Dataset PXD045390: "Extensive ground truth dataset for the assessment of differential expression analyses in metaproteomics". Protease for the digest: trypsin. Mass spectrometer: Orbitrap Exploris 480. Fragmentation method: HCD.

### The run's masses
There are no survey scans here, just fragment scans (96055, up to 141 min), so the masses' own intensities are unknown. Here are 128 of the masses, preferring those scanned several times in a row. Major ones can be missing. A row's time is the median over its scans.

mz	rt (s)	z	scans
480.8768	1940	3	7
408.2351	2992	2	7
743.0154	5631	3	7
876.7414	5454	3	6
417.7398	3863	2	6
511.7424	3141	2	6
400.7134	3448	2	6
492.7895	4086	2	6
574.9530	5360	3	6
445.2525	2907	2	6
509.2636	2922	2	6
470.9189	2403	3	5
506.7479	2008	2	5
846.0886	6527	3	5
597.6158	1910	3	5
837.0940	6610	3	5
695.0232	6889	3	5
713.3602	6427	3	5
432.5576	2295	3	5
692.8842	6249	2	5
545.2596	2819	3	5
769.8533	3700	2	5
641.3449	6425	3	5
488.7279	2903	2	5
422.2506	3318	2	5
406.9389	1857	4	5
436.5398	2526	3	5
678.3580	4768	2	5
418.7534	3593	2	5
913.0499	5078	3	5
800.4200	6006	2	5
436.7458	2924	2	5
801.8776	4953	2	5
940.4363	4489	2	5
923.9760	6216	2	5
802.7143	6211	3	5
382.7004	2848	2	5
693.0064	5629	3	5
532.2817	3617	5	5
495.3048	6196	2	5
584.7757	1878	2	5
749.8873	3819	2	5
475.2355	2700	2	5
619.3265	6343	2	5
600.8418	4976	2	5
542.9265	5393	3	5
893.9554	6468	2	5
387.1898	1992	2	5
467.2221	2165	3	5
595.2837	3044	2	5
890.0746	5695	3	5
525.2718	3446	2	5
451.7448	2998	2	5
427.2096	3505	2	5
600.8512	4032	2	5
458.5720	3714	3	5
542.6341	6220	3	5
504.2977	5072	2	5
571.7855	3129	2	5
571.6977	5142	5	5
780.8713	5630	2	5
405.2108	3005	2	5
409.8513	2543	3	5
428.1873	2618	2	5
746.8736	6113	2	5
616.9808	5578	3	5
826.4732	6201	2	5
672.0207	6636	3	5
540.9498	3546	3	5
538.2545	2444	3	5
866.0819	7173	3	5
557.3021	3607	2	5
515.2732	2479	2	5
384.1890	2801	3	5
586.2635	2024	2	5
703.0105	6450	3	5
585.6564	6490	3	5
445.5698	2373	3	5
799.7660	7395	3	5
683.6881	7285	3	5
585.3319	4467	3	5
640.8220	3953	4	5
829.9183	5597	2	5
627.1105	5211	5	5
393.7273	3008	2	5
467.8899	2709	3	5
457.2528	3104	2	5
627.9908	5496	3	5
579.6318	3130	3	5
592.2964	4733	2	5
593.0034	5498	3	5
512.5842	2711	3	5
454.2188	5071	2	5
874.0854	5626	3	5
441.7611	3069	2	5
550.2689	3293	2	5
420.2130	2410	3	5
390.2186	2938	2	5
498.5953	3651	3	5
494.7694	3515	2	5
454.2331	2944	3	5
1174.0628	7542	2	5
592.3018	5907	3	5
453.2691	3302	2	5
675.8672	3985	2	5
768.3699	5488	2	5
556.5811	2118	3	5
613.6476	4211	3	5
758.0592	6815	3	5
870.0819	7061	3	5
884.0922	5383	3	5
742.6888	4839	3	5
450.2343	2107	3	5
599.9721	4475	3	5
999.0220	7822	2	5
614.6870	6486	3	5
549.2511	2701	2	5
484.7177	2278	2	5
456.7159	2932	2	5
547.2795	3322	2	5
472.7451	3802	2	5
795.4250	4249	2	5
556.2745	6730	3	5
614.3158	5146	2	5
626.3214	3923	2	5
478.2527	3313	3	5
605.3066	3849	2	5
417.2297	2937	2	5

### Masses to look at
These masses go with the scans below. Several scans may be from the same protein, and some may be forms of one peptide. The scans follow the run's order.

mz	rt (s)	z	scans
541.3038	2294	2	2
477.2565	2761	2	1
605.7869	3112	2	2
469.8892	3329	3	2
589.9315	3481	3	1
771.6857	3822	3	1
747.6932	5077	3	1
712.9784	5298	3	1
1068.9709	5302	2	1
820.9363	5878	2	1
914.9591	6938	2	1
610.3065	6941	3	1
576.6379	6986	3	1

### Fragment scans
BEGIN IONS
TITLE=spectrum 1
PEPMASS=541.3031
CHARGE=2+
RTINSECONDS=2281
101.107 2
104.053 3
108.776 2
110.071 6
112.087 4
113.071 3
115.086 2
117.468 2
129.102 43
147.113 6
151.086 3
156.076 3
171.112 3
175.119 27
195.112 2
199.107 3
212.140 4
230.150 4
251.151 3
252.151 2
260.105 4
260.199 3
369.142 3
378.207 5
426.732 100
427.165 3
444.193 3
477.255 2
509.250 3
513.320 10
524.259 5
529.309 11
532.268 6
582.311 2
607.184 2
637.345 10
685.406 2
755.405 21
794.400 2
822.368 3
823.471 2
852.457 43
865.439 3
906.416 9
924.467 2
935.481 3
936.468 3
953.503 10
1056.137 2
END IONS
Identified fragments:
ion	m/z
a1	101.107
imm(R-NH3)	112.087
TP-CO internal	171.112
y1	175.119
PP internal	195.112
TP internal	199.107
b2-H2O	212.140
b2	230.150
y7 2+	378.207
y8 2+	426.732
y9 2+	477.255
y5	529.309
y7	755.405
b8	794.400
y8	852.457
y9	953.503
Peptide: KTPPEPGSLR 95%

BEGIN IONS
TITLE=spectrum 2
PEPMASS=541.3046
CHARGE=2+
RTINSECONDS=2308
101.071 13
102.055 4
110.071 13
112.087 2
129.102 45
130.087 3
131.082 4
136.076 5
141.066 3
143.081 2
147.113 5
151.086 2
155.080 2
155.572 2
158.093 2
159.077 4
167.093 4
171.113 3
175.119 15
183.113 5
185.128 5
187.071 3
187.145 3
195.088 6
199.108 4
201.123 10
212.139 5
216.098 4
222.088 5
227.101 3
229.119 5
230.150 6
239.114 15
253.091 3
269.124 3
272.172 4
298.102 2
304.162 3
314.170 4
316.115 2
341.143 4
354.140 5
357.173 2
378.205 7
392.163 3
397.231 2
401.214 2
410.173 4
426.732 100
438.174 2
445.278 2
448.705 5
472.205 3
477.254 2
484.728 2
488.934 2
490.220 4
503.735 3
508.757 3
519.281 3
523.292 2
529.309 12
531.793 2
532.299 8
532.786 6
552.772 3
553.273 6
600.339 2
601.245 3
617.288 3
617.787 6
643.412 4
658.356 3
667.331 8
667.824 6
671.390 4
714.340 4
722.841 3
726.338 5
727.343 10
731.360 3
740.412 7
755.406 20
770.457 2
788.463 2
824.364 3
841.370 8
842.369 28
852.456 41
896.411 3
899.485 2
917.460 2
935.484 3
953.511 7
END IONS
The same precursor as scan 1 and at about the same time. Recurring here: that scan's y1, y5, y7, y7 2+, y8, y8 2+, y9 and y9 2+.
Identified fragments:
ion	m/z
imm(E)	102.055
imm(R-NH3)	112.087
y1-NH3	158.093
y1	175.119
b2-H2O	212.139
b2	230.150
y7 2+	378.205
y8 2+	426.732
y9 2+	477.254
y5	529.309
p-H2O 2+	532.299
p-NH3 2+	532.786
y6	658.356
y7	755.406
y8	852.456
y9-H2O	935.484
y9	953.511
Peptide: KTPPEPGSLR 95%

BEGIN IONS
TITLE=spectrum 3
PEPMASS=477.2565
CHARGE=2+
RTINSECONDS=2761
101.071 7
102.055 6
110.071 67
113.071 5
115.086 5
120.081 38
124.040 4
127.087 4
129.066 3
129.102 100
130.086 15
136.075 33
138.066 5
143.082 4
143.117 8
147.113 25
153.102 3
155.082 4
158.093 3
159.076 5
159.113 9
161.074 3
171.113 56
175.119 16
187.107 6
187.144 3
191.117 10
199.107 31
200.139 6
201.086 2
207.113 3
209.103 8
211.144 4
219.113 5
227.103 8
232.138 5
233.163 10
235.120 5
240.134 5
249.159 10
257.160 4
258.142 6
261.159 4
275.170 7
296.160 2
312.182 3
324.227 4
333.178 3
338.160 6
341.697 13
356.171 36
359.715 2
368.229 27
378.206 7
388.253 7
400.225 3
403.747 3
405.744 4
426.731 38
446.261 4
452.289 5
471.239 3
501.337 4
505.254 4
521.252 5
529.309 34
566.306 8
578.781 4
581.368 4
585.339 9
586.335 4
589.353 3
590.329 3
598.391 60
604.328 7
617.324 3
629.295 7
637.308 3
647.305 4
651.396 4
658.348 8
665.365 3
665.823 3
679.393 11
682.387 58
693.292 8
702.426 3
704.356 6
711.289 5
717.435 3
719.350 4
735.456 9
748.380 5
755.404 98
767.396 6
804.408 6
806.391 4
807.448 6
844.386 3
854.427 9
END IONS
Compared with scan 1, the neutral mass is about 128.09 Da lighter. Recurring here: that scan's y1, y5, y7, y7 2+ and y8 2+.
Identified fragments:
ion	m/z
imm(E)	102.055
y1-NH3	158.093
a2	171.113
y1	175.119
b2	199.107
GSL-H2O internal	240.134
GSL internal	258.142
b3	296.160
y7 2+	378.206
y8 2+	426.731
y5	529.309
y6	658.348
y7	755.404
Peptide: TPPEPGSLR 99%
Likely co-fragmented peptide: FAHPLLQK/2 at m/z 477.28, with y1 147.113, b2 219.113, y2 275.170, b3 356.171, y3 388.253, y4 501.337, b5 566.306, y5 598.391, b6 679.393, b7 807.448

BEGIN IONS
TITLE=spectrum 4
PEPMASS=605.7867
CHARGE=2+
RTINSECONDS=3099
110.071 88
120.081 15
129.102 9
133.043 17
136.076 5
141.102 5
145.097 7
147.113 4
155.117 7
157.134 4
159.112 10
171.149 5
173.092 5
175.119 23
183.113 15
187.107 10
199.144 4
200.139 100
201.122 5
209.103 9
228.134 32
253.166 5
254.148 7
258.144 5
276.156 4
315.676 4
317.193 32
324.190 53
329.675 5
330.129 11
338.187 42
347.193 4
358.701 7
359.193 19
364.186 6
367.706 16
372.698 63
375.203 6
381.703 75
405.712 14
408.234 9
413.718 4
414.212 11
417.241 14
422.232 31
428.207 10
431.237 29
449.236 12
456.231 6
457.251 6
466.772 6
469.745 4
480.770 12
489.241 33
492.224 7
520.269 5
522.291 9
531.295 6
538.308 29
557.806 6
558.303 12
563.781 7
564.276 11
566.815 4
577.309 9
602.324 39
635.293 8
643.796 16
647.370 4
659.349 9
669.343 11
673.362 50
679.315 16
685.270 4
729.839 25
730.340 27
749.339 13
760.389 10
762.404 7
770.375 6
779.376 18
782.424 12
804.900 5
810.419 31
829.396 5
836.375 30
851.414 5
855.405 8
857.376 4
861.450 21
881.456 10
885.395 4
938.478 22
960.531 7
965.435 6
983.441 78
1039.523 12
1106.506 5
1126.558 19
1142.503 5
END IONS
Identified fragments:
ion	m/z
imm(F)	120.081
y1-H2O	129.102
y1	147.113
a2	200.139
b2	228.134
b3	375.203
y5	449.236
y10 2+	492.224
y7	635.293
y8	749.339
y9	836.375
y10-H2O	965.435
y10	983.441
Peptide: NIFSNADGSASK 99%
Likely co-fragmented peptide: LRGPNHSVVTAC(cam)STGAHAIGDAAR/4 at m/z 605.31, with y1 175.119, y3 317.193, y5 489.241, b5 538.308, y6 602.324, y7 673.362, b7 762.404, y8 810.419, y9 881.456, y10 938.478, b9 960.531, y11 1039.523, y12 1126.558

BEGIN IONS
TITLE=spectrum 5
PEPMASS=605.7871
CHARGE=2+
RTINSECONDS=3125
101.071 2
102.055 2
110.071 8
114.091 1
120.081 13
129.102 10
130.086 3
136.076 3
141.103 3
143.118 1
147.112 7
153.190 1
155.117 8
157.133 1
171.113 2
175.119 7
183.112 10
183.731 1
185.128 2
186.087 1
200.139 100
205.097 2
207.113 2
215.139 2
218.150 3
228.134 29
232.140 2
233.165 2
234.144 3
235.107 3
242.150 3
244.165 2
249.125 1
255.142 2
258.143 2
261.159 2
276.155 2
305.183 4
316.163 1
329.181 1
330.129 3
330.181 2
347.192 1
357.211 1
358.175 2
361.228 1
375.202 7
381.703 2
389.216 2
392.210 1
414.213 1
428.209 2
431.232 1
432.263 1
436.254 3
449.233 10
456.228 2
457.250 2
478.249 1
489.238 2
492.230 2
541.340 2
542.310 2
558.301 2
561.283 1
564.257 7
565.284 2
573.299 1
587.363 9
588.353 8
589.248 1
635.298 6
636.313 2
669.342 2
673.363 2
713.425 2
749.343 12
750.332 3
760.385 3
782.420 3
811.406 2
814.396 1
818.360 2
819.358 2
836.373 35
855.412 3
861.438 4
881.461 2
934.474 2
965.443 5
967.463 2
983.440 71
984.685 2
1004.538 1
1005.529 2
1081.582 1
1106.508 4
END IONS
The same precursor as scan 4 and at about the same time. Recurring here: that scan's b3, y1, y5, y7, y8, y9, y10 and y10 2+.
Identified fragments:
ion	m/z
imm(F)	120.081
y1-H2O	129.102
y1-NH3	130.086
y1	147.112
NA internal	186.087
a2	200.139
FS-CO internal	207.113
b2	228.134
IF-CO internal	233.165
y2	234.144
FS internal	235.107
IF internal	261.159
y3	305.183
b3-NH3	358.175
b3	375.202
y4	392.210
y5	449.233
y10 2+	492.230
y6	564.257
y7	635.298
y8	749.343
y9-H2O	818.360
b8	819.358
y9	836.373
y10	983.440
Peptide: NIFSNADGSASK 99%

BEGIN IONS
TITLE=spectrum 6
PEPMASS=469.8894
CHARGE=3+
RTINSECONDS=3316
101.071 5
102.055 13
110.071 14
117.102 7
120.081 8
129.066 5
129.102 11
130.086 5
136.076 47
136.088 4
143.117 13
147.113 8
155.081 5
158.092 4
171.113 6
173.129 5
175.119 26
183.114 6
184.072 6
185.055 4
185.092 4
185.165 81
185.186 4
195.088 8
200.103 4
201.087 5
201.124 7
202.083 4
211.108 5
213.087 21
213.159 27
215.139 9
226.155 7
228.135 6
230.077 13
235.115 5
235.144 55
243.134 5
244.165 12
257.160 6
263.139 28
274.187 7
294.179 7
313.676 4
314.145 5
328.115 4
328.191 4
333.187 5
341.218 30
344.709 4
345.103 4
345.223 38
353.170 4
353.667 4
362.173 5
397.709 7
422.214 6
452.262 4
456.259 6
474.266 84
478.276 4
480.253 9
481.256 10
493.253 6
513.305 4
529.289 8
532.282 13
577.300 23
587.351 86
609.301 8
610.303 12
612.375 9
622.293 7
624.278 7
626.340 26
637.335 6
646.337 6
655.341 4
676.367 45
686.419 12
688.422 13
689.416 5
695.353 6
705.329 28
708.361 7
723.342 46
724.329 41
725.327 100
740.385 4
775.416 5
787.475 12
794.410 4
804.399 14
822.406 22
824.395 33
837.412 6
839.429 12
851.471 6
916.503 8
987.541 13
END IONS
Identified fragments:
ion	m/z
imm(H)	110.071
y1-H2O	129.102
y1-NH3	130.086
imm(Y)	136.076
y1	147.113
y3 2+	171.113
a2	202.083
y2-H2O	226.155
b2	230.077
y2	244.165
y3	341.218
y6 2+	344.709
b3	345.103
y4	478.276
y9 2+	532.282
y6	688.422
y7	851.471
Peptide: NDDPDYPLHPPK 90%
Likely co-fragmented peptide: VQGHAETVLEAVR/3 at m/z 470.26, with y1 175.119, b2 228.135, y2 274.187, y3 345.223, b4 422.214, y4 474.266, b5 493.253, y5 587.351, b6 622.293, y6 686.419, b7 723.342, b8 822.406, y8 916.503, y9 987.541

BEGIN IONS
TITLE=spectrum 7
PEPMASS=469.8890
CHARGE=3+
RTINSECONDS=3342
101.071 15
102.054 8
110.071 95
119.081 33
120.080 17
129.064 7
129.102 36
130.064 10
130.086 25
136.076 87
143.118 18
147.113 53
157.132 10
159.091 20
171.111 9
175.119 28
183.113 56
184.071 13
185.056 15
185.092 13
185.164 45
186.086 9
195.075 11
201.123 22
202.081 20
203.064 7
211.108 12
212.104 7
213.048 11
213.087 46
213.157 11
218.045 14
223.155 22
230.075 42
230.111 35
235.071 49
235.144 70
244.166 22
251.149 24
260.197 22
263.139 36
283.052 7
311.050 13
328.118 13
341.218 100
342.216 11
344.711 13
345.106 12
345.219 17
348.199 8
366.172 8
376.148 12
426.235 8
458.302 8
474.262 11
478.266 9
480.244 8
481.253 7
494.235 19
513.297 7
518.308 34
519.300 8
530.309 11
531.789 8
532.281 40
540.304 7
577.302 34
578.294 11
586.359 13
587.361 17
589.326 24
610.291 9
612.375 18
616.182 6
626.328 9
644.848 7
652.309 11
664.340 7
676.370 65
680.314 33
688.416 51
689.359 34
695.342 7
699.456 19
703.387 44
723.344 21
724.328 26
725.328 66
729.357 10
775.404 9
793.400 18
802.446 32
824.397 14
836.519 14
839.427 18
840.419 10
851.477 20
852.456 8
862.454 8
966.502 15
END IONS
The same precursor as scan 6 and at about the same time. The peaks in common include that scan's y1, y2, y3, y3 2+, y6, y6 2+, y7 and y9 2+.
Identified fragments:
ion	m/z
imm(H)	110.071
y1-H2O	129.102
y1-NH3	130.086
imm(Y)	136.076
y1	147.113
y3 2+	171.111
a2	202.081
b2-NH3	213.048
b2	230.075
y2	244.166
y3	341.218
y6 2+	344.711
b3	345.106
PDY internal	376.148
y7 2+	426.235
y9 2+	532.281
y6	688.416
PDYPLH internal	723.344
y7	851.477
y8	966.502
Peptide: NDDPDYPLHPPK 99%

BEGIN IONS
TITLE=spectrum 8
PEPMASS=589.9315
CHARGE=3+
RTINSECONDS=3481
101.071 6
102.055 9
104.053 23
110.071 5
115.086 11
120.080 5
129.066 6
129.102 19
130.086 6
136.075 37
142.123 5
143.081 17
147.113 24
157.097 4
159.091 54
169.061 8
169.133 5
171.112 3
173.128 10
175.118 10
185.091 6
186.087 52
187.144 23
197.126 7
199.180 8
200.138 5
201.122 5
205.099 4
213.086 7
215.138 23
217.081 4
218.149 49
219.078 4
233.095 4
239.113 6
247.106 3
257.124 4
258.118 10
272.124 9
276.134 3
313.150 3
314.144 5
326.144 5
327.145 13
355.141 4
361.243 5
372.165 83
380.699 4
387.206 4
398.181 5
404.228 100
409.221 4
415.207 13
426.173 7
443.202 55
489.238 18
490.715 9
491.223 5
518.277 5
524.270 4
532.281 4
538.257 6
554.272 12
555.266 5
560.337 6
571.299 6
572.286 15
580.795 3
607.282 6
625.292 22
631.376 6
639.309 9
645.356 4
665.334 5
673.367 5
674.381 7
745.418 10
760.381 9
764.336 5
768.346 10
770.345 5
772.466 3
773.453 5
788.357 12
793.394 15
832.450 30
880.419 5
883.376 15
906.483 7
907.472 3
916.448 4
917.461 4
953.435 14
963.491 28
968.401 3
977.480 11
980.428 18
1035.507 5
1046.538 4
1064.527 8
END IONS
Identified fragments:
ion	m/z
imm(E)	102.055
imm(H)	110.071
imm(F)	120.080
imm(Y)	136.075
y1	175.118
b2	239.113
b6 2+	313.150
y3	409.221
b8 2+	443.202
y8 2+	490.715
y4	538.257
b6-H2O	607.282
b6	625.292
y5	639.309
y6	768.346
b7-H2O	770.345
b7	788.357
y7	883.376
y8	980.428
Peptide: HTISGEYPDETESFR 99%
Likely co-fragmented peptide: SLPSGAFASQGR/2 at m/z 589.30, with b2 201.122, y6 665.334, y8 793.394, y9 880.419, y10 977.480

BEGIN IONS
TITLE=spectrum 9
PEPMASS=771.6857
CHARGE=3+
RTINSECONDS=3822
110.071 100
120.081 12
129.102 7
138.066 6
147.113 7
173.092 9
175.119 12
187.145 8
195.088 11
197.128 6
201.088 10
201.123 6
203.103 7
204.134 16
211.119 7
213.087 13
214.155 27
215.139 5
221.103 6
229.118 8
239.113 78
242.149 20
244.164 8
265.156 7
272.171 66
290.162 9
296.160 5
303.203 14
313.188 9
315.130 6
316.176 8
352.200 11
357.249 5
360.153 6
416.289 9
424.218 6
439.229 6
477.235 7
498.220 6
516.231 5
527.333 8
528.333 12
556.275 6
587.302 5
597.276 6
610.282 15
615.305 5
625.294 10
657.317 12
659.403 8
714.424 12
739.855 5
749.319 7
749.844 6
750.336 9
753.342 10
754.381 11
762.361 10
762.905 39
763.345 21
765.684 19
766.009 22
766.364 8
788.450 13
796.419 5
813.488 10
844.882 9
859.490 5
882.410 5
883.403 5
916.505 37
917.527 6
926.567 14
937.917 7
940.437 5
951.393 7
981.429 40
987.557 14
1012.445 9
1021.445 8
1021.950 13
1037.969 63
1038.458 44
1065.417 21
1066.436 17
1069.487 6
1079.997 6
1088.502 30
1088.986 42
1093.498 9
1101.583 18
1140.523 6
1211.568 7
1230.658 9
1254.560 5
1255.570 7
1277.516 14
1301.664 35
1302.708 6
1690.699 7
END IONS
Relative to scan 8, the neutral mass is about 545.26 Da heavier. The peaks in common include scan 8's b2, b6 and y1. Shifted by that mass, divided by the ion's charge: that scan's y8 2+ to 763.345 (y12 2+ here).
Identified fragments:
ion	m/z
imm(H)	110.071
imm(F)	120.081
y1	175.119
a2	211.119
b2-H2O	221.103
b2	239.113
y2	272.171
b3	352.200
b4	439.229
b6	625.294
y10 2+	657.317
y12 2+	763.345
p-H2O 3+	765.684
p-NH3 3+	766.009
y13 2+	844.882
y15 2+	937.917
y16 2+	981.429
b17-H2O 2+	1012.445
b17 2+	1021.445
b17 2+ 13C	1021.950
y17 2+	1037.969
y18-NH3 2+	1079.997
y18 2+	1088.502
Peptide: HTISGEYPDETESFRYEPR 99%

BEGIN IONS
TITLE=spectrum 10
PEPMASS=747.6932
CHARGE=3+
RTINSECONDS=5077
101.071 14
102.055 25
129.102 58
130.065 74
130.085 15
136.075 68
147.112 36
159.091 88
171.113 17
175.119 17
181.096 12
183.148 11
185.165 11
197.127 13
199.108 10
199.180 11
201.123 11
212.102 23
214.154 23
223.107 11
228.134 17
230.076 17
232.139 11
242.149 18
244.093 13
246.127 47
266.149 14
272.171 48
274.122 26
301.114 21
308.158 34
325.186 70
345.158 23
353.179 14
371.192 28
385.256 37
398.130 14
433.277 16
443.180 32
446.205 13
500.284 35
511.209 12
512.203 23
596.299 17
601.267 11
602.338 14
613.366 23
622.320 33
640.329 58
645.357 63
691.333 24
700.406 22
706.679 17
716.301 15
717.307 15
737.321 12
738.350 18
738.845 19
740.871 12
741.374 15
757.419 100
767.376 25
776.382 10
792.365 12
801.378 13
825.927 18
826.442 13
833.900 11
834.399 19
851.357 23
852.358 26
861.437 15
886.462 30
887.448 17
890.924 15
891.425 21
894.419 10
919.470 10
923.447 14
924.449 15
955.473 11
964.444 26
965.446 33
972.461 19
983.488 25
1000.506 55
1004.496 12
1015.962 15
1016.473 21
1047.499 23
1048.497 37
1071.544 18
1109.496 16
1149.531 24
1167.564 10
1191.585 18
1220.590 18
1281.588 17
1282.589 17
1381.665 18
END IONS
Identified fragments:
ion	m/z
a1	101.071
imm(E)	102.055
y1	175.119
a2	214.154
b2	242.149
y2	272.171
NEG internal	301.114
b3-H2O	353.179
b3	371.192
y3	385.256
PTED internal	443.180
y4	500.284
y5	613.366
b6-H2O	622.320
b6	640.329
y7	757.419
y15-NH3 2+	792.365
y8	886.462
y9	1000.506
y20-H2O 2+	1047.499
y10	1071.544
Peptide: QIEPTAPTEDSANEGSIDLPR via the M+1 peak 90%
Likely co-fragmented peptide: NPIPPTM(ox)WSYNDAVVDDKYDPDASKK/4 at m/z 746.35, with y1 147.112, b2 212.102, b3 325.186, y4 433.277, y6 645.357, b7 767.376, y8 923.447, y11 1281.588

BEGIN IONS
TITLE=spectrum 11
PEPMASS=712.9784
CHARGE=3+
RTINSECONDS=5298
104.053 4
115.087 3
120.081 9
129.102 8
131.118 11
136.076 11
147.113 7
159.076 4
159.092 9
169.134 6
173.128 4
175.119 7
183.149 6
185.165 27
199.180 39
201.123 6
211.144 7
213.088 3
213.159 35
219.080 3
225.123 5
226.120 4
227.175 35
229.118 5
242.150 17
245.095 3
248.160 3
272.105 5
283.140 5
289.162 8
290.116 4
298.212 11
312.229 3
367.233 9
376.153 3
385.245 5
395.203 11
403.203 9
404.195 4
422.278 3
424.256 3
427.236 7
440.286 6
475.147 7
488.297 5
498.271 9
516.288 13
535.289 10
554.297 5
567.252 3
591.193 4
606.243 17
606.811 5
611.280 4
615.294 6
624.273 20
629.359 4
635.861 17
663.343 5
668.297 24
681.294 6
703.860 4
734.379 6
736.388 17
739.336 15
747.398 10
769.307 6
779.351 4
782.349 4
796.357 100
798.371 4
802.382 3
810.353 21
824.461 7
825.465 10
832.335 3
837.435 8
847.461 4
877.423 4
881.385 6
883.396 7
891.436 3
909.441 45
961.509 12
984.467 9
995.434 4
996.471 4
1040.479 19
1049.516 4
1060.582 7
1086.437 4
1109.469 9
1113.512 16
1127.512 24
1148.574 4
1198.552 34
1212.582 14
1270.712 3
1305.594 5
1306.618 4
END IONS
Identified fragments:
ion	m/z
imm(M)	104.053
imm(Y)	136.076
imm(W)	159.092
y1	175.119
b2-NH3	225.123
b2	242.150
y2	289.162
y4	567.252
y5	624.273
y6	810.353
b7	832.335
y7	881.385
y8	995.434
y9	1109.469
y11	1305.594
Peptide: LQPDMSC(cam)PVNNAWGYDNR 90%
Likely co-fragmented peptide: GVPLVNIAQPYQK/2 at m/z 713.91, with y1 147.113, b4 367.233, y4 535.289, y5 663.343, y6 734.379, y7 847.461, y8 961.509, y9 1060.582, y11 1270.712

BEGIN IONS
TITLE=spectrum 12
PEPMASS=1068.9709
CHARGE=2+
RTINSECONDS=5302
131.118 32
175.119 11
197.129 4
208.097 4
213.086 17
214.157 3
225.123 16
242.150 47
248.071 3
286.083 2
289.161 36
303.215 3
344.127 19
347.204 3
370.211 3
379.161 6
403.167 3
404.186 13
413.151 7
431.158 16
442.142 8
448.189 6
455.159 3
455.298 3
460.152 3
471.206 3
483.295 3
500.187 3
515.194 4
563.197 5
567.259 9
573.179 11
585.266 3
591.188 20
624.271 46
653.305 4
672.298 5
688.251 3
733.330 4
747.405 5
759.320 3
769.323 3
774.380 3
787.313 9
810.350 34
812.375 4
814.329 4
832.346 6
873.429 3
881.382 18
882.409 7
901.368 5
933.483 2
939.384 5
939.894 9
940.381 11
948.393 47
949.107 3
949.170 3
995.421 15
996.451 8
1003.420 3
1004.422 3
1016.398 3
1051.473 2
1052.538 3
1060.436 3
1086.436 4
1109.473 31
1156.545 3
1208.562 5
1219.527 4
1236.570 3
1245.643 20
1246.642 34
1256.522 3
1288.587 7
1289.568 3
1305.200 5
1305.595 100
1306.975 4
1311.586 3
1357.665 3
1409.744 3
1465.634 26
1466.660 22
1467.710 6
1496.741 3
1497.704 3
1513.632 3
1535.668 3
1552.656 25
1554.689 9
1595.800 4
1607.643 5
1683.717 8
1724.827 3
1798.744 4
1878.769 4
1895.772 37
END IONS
Same neutral mass as scan 11, at another charge and at about the same time. The peaks in common include scan 11's y2, y4, y5, y6, y7, y8, y9 and y11.
Identified fragments:
ion	m/z
y1	175.119
PV internal	197.129
PD internal	213.086
a2	214.157
b2-NH3	225.123
b2	242.150
SC(cam) internal	248.071
y2	289.161
PDM internal	344.127
y3	404.186
PDMS internal	431.158
y4	567.259
b5	585.266
PDMSC(cam) internal	591.188
y5	624.271
y11 2+	653.305
b6	672.298
y12 2+	733.330
y6	810.350
b7-H2O	814.329
b7	832.346
y7	881.382
y16-H2O 2+	939.384
y16-NH3 2+	939.894
y16 2+	948.393
y8	995.421
y17-H2O 2+	1003.420
p-NH3 2+	1060.436
y9	1109.473
y10	1208.562
b11	1256.522
y11-NH3	1288.587
y11	1305.595
y12	1465.634
b13	1513.632
y13	1552.656
y14	1683.717
y15	1798.744
y16-NH3	1878.769
y16	1895.772
Peptide: LQPDMSC(cam)PVNNAWGYDNR 99%

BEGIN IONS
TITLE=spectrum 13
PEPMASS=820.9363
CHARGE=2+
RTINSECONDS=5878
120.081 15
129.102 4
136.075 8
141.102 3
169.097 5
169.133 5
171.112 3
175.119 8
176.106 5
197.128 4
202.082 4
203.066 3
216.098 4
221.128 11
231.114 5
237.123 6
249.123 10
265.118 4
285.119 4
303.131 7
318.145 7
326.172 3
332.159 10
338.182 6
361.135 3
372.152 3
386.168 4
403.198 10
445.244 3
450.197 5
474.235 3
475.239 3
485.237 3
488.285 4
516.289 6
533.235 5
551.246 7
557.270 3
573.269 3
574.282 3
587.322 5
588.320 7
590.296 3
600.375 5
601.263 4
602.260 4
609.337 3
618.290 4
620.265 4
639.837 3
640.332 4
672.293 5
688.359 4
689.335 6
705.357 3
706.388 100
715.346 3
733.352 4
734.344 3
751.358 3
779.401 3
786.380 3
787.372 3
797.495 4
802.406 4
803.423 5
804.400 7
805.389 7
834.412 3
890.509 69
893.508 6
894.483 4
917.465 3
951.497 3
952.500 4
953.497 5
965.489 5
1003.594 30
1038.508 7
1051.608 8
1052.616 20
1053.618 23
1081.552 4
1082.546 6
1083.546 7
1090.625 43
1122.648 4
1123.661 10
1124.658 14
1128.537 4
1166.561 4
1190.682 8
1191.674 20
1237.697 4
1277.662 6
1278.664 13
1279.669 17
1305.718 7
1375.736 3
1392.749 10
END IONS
Identified fragments:
ion	m/z
imm(F)	120.081
imm(Y)	136.075
y1	175.119
SN internal	202.082
NT internal	216.098
a2	221.128
b2-H2O	231.114
b2	249.123
TSN-H2O internal	285.119
TSN internal	303.131
b3-H2O	318.145
y2	338.182
b4	450.197
b5-H2O	533.235
b5	551.246
y5	609.337
b6-H2O	620.265
y13-NH3 2+	688.359
y6	706.388
b7-H2O	733.352
b7	751.358
y8	890.509
b9-H2O	917.465
y9	1003.594
y10	1090.625
y11	1191.674
y12	1305.718
y13	1392.749
Peptide: FTSNTSLALPSAIYR 99%
Likely co-fragmented peptide: APYAIAPSAPVPIVSGK/2 at m/z 819.47, with b2 169.097, b3 332.159, b4 403.198, b6 587.322, y6 600.375, y11 1051.608, y12 1122.648

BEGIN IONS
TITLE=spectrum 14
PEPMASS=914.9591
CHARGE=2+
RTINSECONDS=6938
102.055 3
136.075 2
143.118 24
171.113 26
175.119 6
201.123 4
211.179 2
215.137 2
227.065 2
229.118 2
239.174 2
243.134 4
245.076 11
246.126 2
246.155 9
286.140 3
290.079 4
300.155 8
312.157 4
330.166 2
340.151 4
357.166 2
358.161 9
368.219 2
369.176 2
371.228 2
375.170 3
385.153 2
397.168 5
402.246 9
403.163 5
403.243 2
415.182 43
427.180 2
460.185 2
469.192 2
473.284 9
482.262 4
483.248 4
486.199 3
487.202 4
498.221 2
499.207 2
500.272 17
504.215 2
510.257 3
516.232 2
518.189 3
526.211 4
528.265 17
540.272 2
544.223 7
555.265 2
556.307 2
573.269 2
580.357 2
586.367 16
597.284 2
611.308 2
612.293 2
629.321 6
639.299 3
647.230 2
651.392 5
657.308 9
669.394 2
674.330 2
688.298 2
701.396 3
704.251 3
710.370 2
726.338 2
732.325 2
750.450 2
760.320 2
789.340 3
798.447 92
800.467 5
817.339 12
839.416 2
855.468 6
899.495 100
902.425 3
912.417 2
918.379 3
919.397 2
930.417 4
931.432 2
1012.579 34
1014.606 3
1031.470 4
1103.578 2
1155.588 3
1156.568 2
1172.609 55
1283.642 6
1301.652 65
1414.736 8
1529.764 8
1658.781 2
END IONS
Identified fragments:
ion	m/z
imm(E)	102.055
a2	143.118
b2	171.113
y1	175.119
DI-CO internal	201.123
IT internal	215.137
ED-H2O internal	227.065
DI internal	229.118
IE internal	243.134
ED internal	245.076
y2	246.155
EC(cam) internal	290.079
b3	300.155
IED-H2O internal	340.151
IED internal	358.161
C(cam)IT internal	375.170
IEC(cam)-H2O internal	385.153
b4-H2O	397.168
y4	402.246
IEC(cam) internal	403.163
b4	415.182
y5	473.284
EDIE internal	487.202
a5	500.272
EC(cam)IT internal	504.215
b5-H2O	510.257
DIEC(cam) internal	518.189
b5	528.265
y6	586.367
b6-H2O	639.299
b6	657.308
y7	701.396
a7	789.340
y8	798.447
b7	817.339
y9	899.495
a8	902.425
b8-H2O	912.417
b8	930.417
y10	1012.579
b9	1031.470
y11-NH3	1155.588
y11	1172.609
y12-H2O	1283.642
y12	1301.652
y13	1414.736
y14	1529.764
Peptide: GIEDIEC(cam)ITPDLAGVAR 99%

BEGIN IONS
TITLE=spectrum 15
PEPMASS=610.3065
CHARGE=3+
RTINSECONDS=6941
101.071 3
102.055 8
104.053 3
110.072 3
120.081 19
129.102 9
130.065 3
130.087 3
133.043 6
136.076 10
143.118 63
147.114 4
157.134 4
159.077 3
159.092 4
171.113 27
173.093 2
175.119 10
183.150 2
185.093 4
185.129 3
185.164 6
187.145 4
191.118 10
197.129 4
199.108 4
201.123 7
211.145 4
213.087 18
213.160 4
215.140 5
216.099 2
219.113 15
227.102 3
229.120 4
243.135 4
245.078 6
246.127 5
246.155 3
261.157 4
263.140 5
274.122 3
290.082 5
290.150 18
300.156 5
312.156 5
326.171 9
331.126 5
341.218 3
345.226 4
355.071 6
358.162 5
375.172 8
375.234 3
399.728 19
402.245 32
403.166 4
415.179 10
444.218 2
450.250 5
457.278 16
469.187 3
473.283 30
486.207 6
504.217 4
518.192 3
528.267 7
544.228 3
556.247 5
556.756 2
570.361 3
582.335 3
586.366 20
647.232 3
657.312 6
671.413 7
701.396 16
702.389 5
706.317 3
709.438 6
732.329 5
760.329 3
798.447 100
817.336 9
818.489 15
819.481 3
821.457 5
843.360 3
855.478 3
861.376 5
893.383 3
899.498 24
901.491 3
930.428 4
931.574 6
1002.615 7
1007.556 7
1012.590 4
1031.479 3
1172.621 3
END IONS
The same neutral mass as scan 14, in a different charge state and at about the same time. Recurring here: that scan's y4, y5, y6, y7, y8, y9, y10 and y11.
Identified fragments:
ion	m/z
imm(E)	102.055
imm(C(cam))	133.043
a2	143.118
LA-CO internal	157.134
b2	171.113
y1	175.119
PD-CO internal	185.093
LA internal	185.129
IT-CO internal	187.145
IT-H2O internal	197.129
TP internal	199.108
DI-CO internal	201.123
PD internal	213.087
IT internal	215.140
DI internal	229.120
IE internal	243.135
ED internal	245.078
C(cam)I-CO internal	246.127
y2	246.155
C(cam)I internal	274.122
EC(cam) internal	290.082
b3	300.156
PDL internal	326.171
LAGV internal	341.218
y3	345.226
IED internal	358.162
C(cam)IT internal	375.172
y8 2+	399.728
y4	402.245
IEC(cam) internal	403.166
b4	415.179
y9 2+	450.250
y5	473.283
EC(cam)IT internal	504.217
DIEC(cam) internal	518.192
b5	528.267
y6	586.366
b6	657.312
y7	701.396
y8	798.447
b7	817.336
y9	899.498
b8	930.428
y10	1012.590
b9	1031.479
y11	1172.621
Peptide: GIEDIEC(cam)ITPDLAGVAR 99%
Likely co-fragmented peptide: AFALFTLPVNK/2 at m/z 610.86, with y1 147.114, b2 219.113, y2 261.157, b3 290.150, y4 457.278, y5 570.361, y6 671.413

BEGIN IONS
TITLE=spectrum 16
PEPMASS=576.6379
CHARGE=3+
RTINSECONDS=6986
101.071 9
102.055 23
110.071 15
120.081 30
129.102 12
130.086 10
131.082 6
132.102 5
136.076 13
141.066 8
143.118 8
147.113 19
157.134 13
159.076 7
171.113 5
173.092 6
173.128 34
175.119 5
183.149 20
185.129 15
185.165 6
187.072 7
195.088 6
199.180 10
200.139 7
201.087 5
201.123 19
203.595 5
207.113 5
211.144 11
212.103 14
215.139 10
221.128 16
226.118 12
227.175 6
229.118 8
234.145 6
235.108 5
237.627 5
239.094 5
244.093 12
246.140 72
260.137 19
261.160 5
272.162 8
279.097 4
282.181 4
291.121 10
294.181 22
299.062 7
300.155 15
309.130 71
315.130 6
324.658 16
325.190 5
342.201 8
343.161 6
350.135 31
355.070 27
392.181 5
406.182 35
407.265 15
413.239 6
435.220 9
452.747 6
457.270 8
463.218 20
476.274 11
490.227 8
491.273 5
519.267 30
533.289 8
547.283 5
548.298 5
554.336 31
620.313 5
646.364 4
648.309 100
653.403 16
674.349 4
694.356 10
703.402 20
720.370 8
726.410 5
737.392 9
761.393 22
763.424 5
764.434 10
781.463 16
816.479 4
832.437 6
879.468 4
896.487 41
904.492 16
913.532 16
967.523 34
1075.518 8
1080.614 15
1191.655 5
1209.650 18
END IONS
Identified fragments:
ion	m/z
imm(Q)	101.071
imm(E)	102.055
imm(H)	110.071
imm(F)	120.081
y1-H2O	129.102
y1-NH3	130.086
y1	147.113
LA-CO internal	157.134
AD-CO internal	159.076
PI-CO internal	183.149
LA internal	185.129
AD internal	187.072
b2	195.088
b4 2+	203.595
PI internal	211.144
NP internal	212.103
DQ internal	244.093
b5 2+	260.137
FL internal	261.160
b3-H2O	291.121
y2	294.181
LAD internal	300.155
b3	309.130
ADQ internal	315.130
b6 2+	324.658
NPI internal	325.190
DQV internal	343.161
b4	406.182
y3	407.265
DQVF internal	490.227
a5	491.273
b5	519.267
y4	554.336
a6	620.313
b6	648.309
y5	653.403
b7	761.393
y6-NH3	764.434
y6	781.463
b8	832.437
y7-NH3	879.468
y7	896.487
y8	967.523
b10	1075.518
y9	1080.614
y10	1209.650
Peptide: HGNPIELADQVFLFK 90%

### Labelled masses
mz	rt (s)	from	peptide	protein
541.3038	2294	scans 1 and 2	KTPPEPGSLR	Glutamine synthetase (Q1MLA4)
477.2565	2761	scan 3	TPPEPGSLR	Glutamine synthetase (Q1MLA4)
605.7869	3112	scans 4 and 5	NIFSNADGSASK	Glutamine synthetase (Q1MLA4)
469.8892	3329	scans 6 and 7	NDDPDYPLHPPK	Glutamine synthetase (Q1MLA4)
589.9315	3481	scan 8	HTISGEYPDETESFR	Glutamine synthetase (Q1MLA4)
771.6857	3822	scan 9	HTISGEYPDETESFRYEPR	Glutamine synthetase (Q1MLA4)
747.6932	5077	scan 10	QIEPTAPTEDSANEGSIDLPR via the M+1 peak	Glutamine synthetase (Q1MLA4)
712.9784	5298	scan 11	LQPDMSC(cam)PVNNAWGYDNR	Glutamine synthetase (Q1MLA4)
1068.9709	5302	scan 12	LQPDMSC(cam)PVNNAWGYDNR	Glutamine synthetase (Q1MLA4)
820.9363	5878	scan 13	FTSNTSLALPSAIYR	Glutamine synthetase (Q1MLA4)
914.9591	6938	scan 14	GIEDIEC(cam)ITPDLAGVAR	Glutamine synthetase (Q1MLA4)
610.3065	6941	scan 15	GIEDIEC(cam)ITPDLAGVAR	Glutamine synthetase (Q1MLA4)
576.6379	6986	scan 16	HGNPIELADQVFLFK	Glutamine synthetase (Q1MLA4)

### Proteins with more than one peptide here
- Scans 1, 2, 3, 4, 5, 6, 7, 8, 9, 10, 11, 12, 13, 14, 15 and 16: 11 peptides of Glutamine synthetase (RL0755, Q1MLA4, Rhizobium johnstonii). These scans cover residues 19-28, 44-60, 69-102, 176-187, 244-258, 301-312, 342-359 and 404-424 of its 478 residues.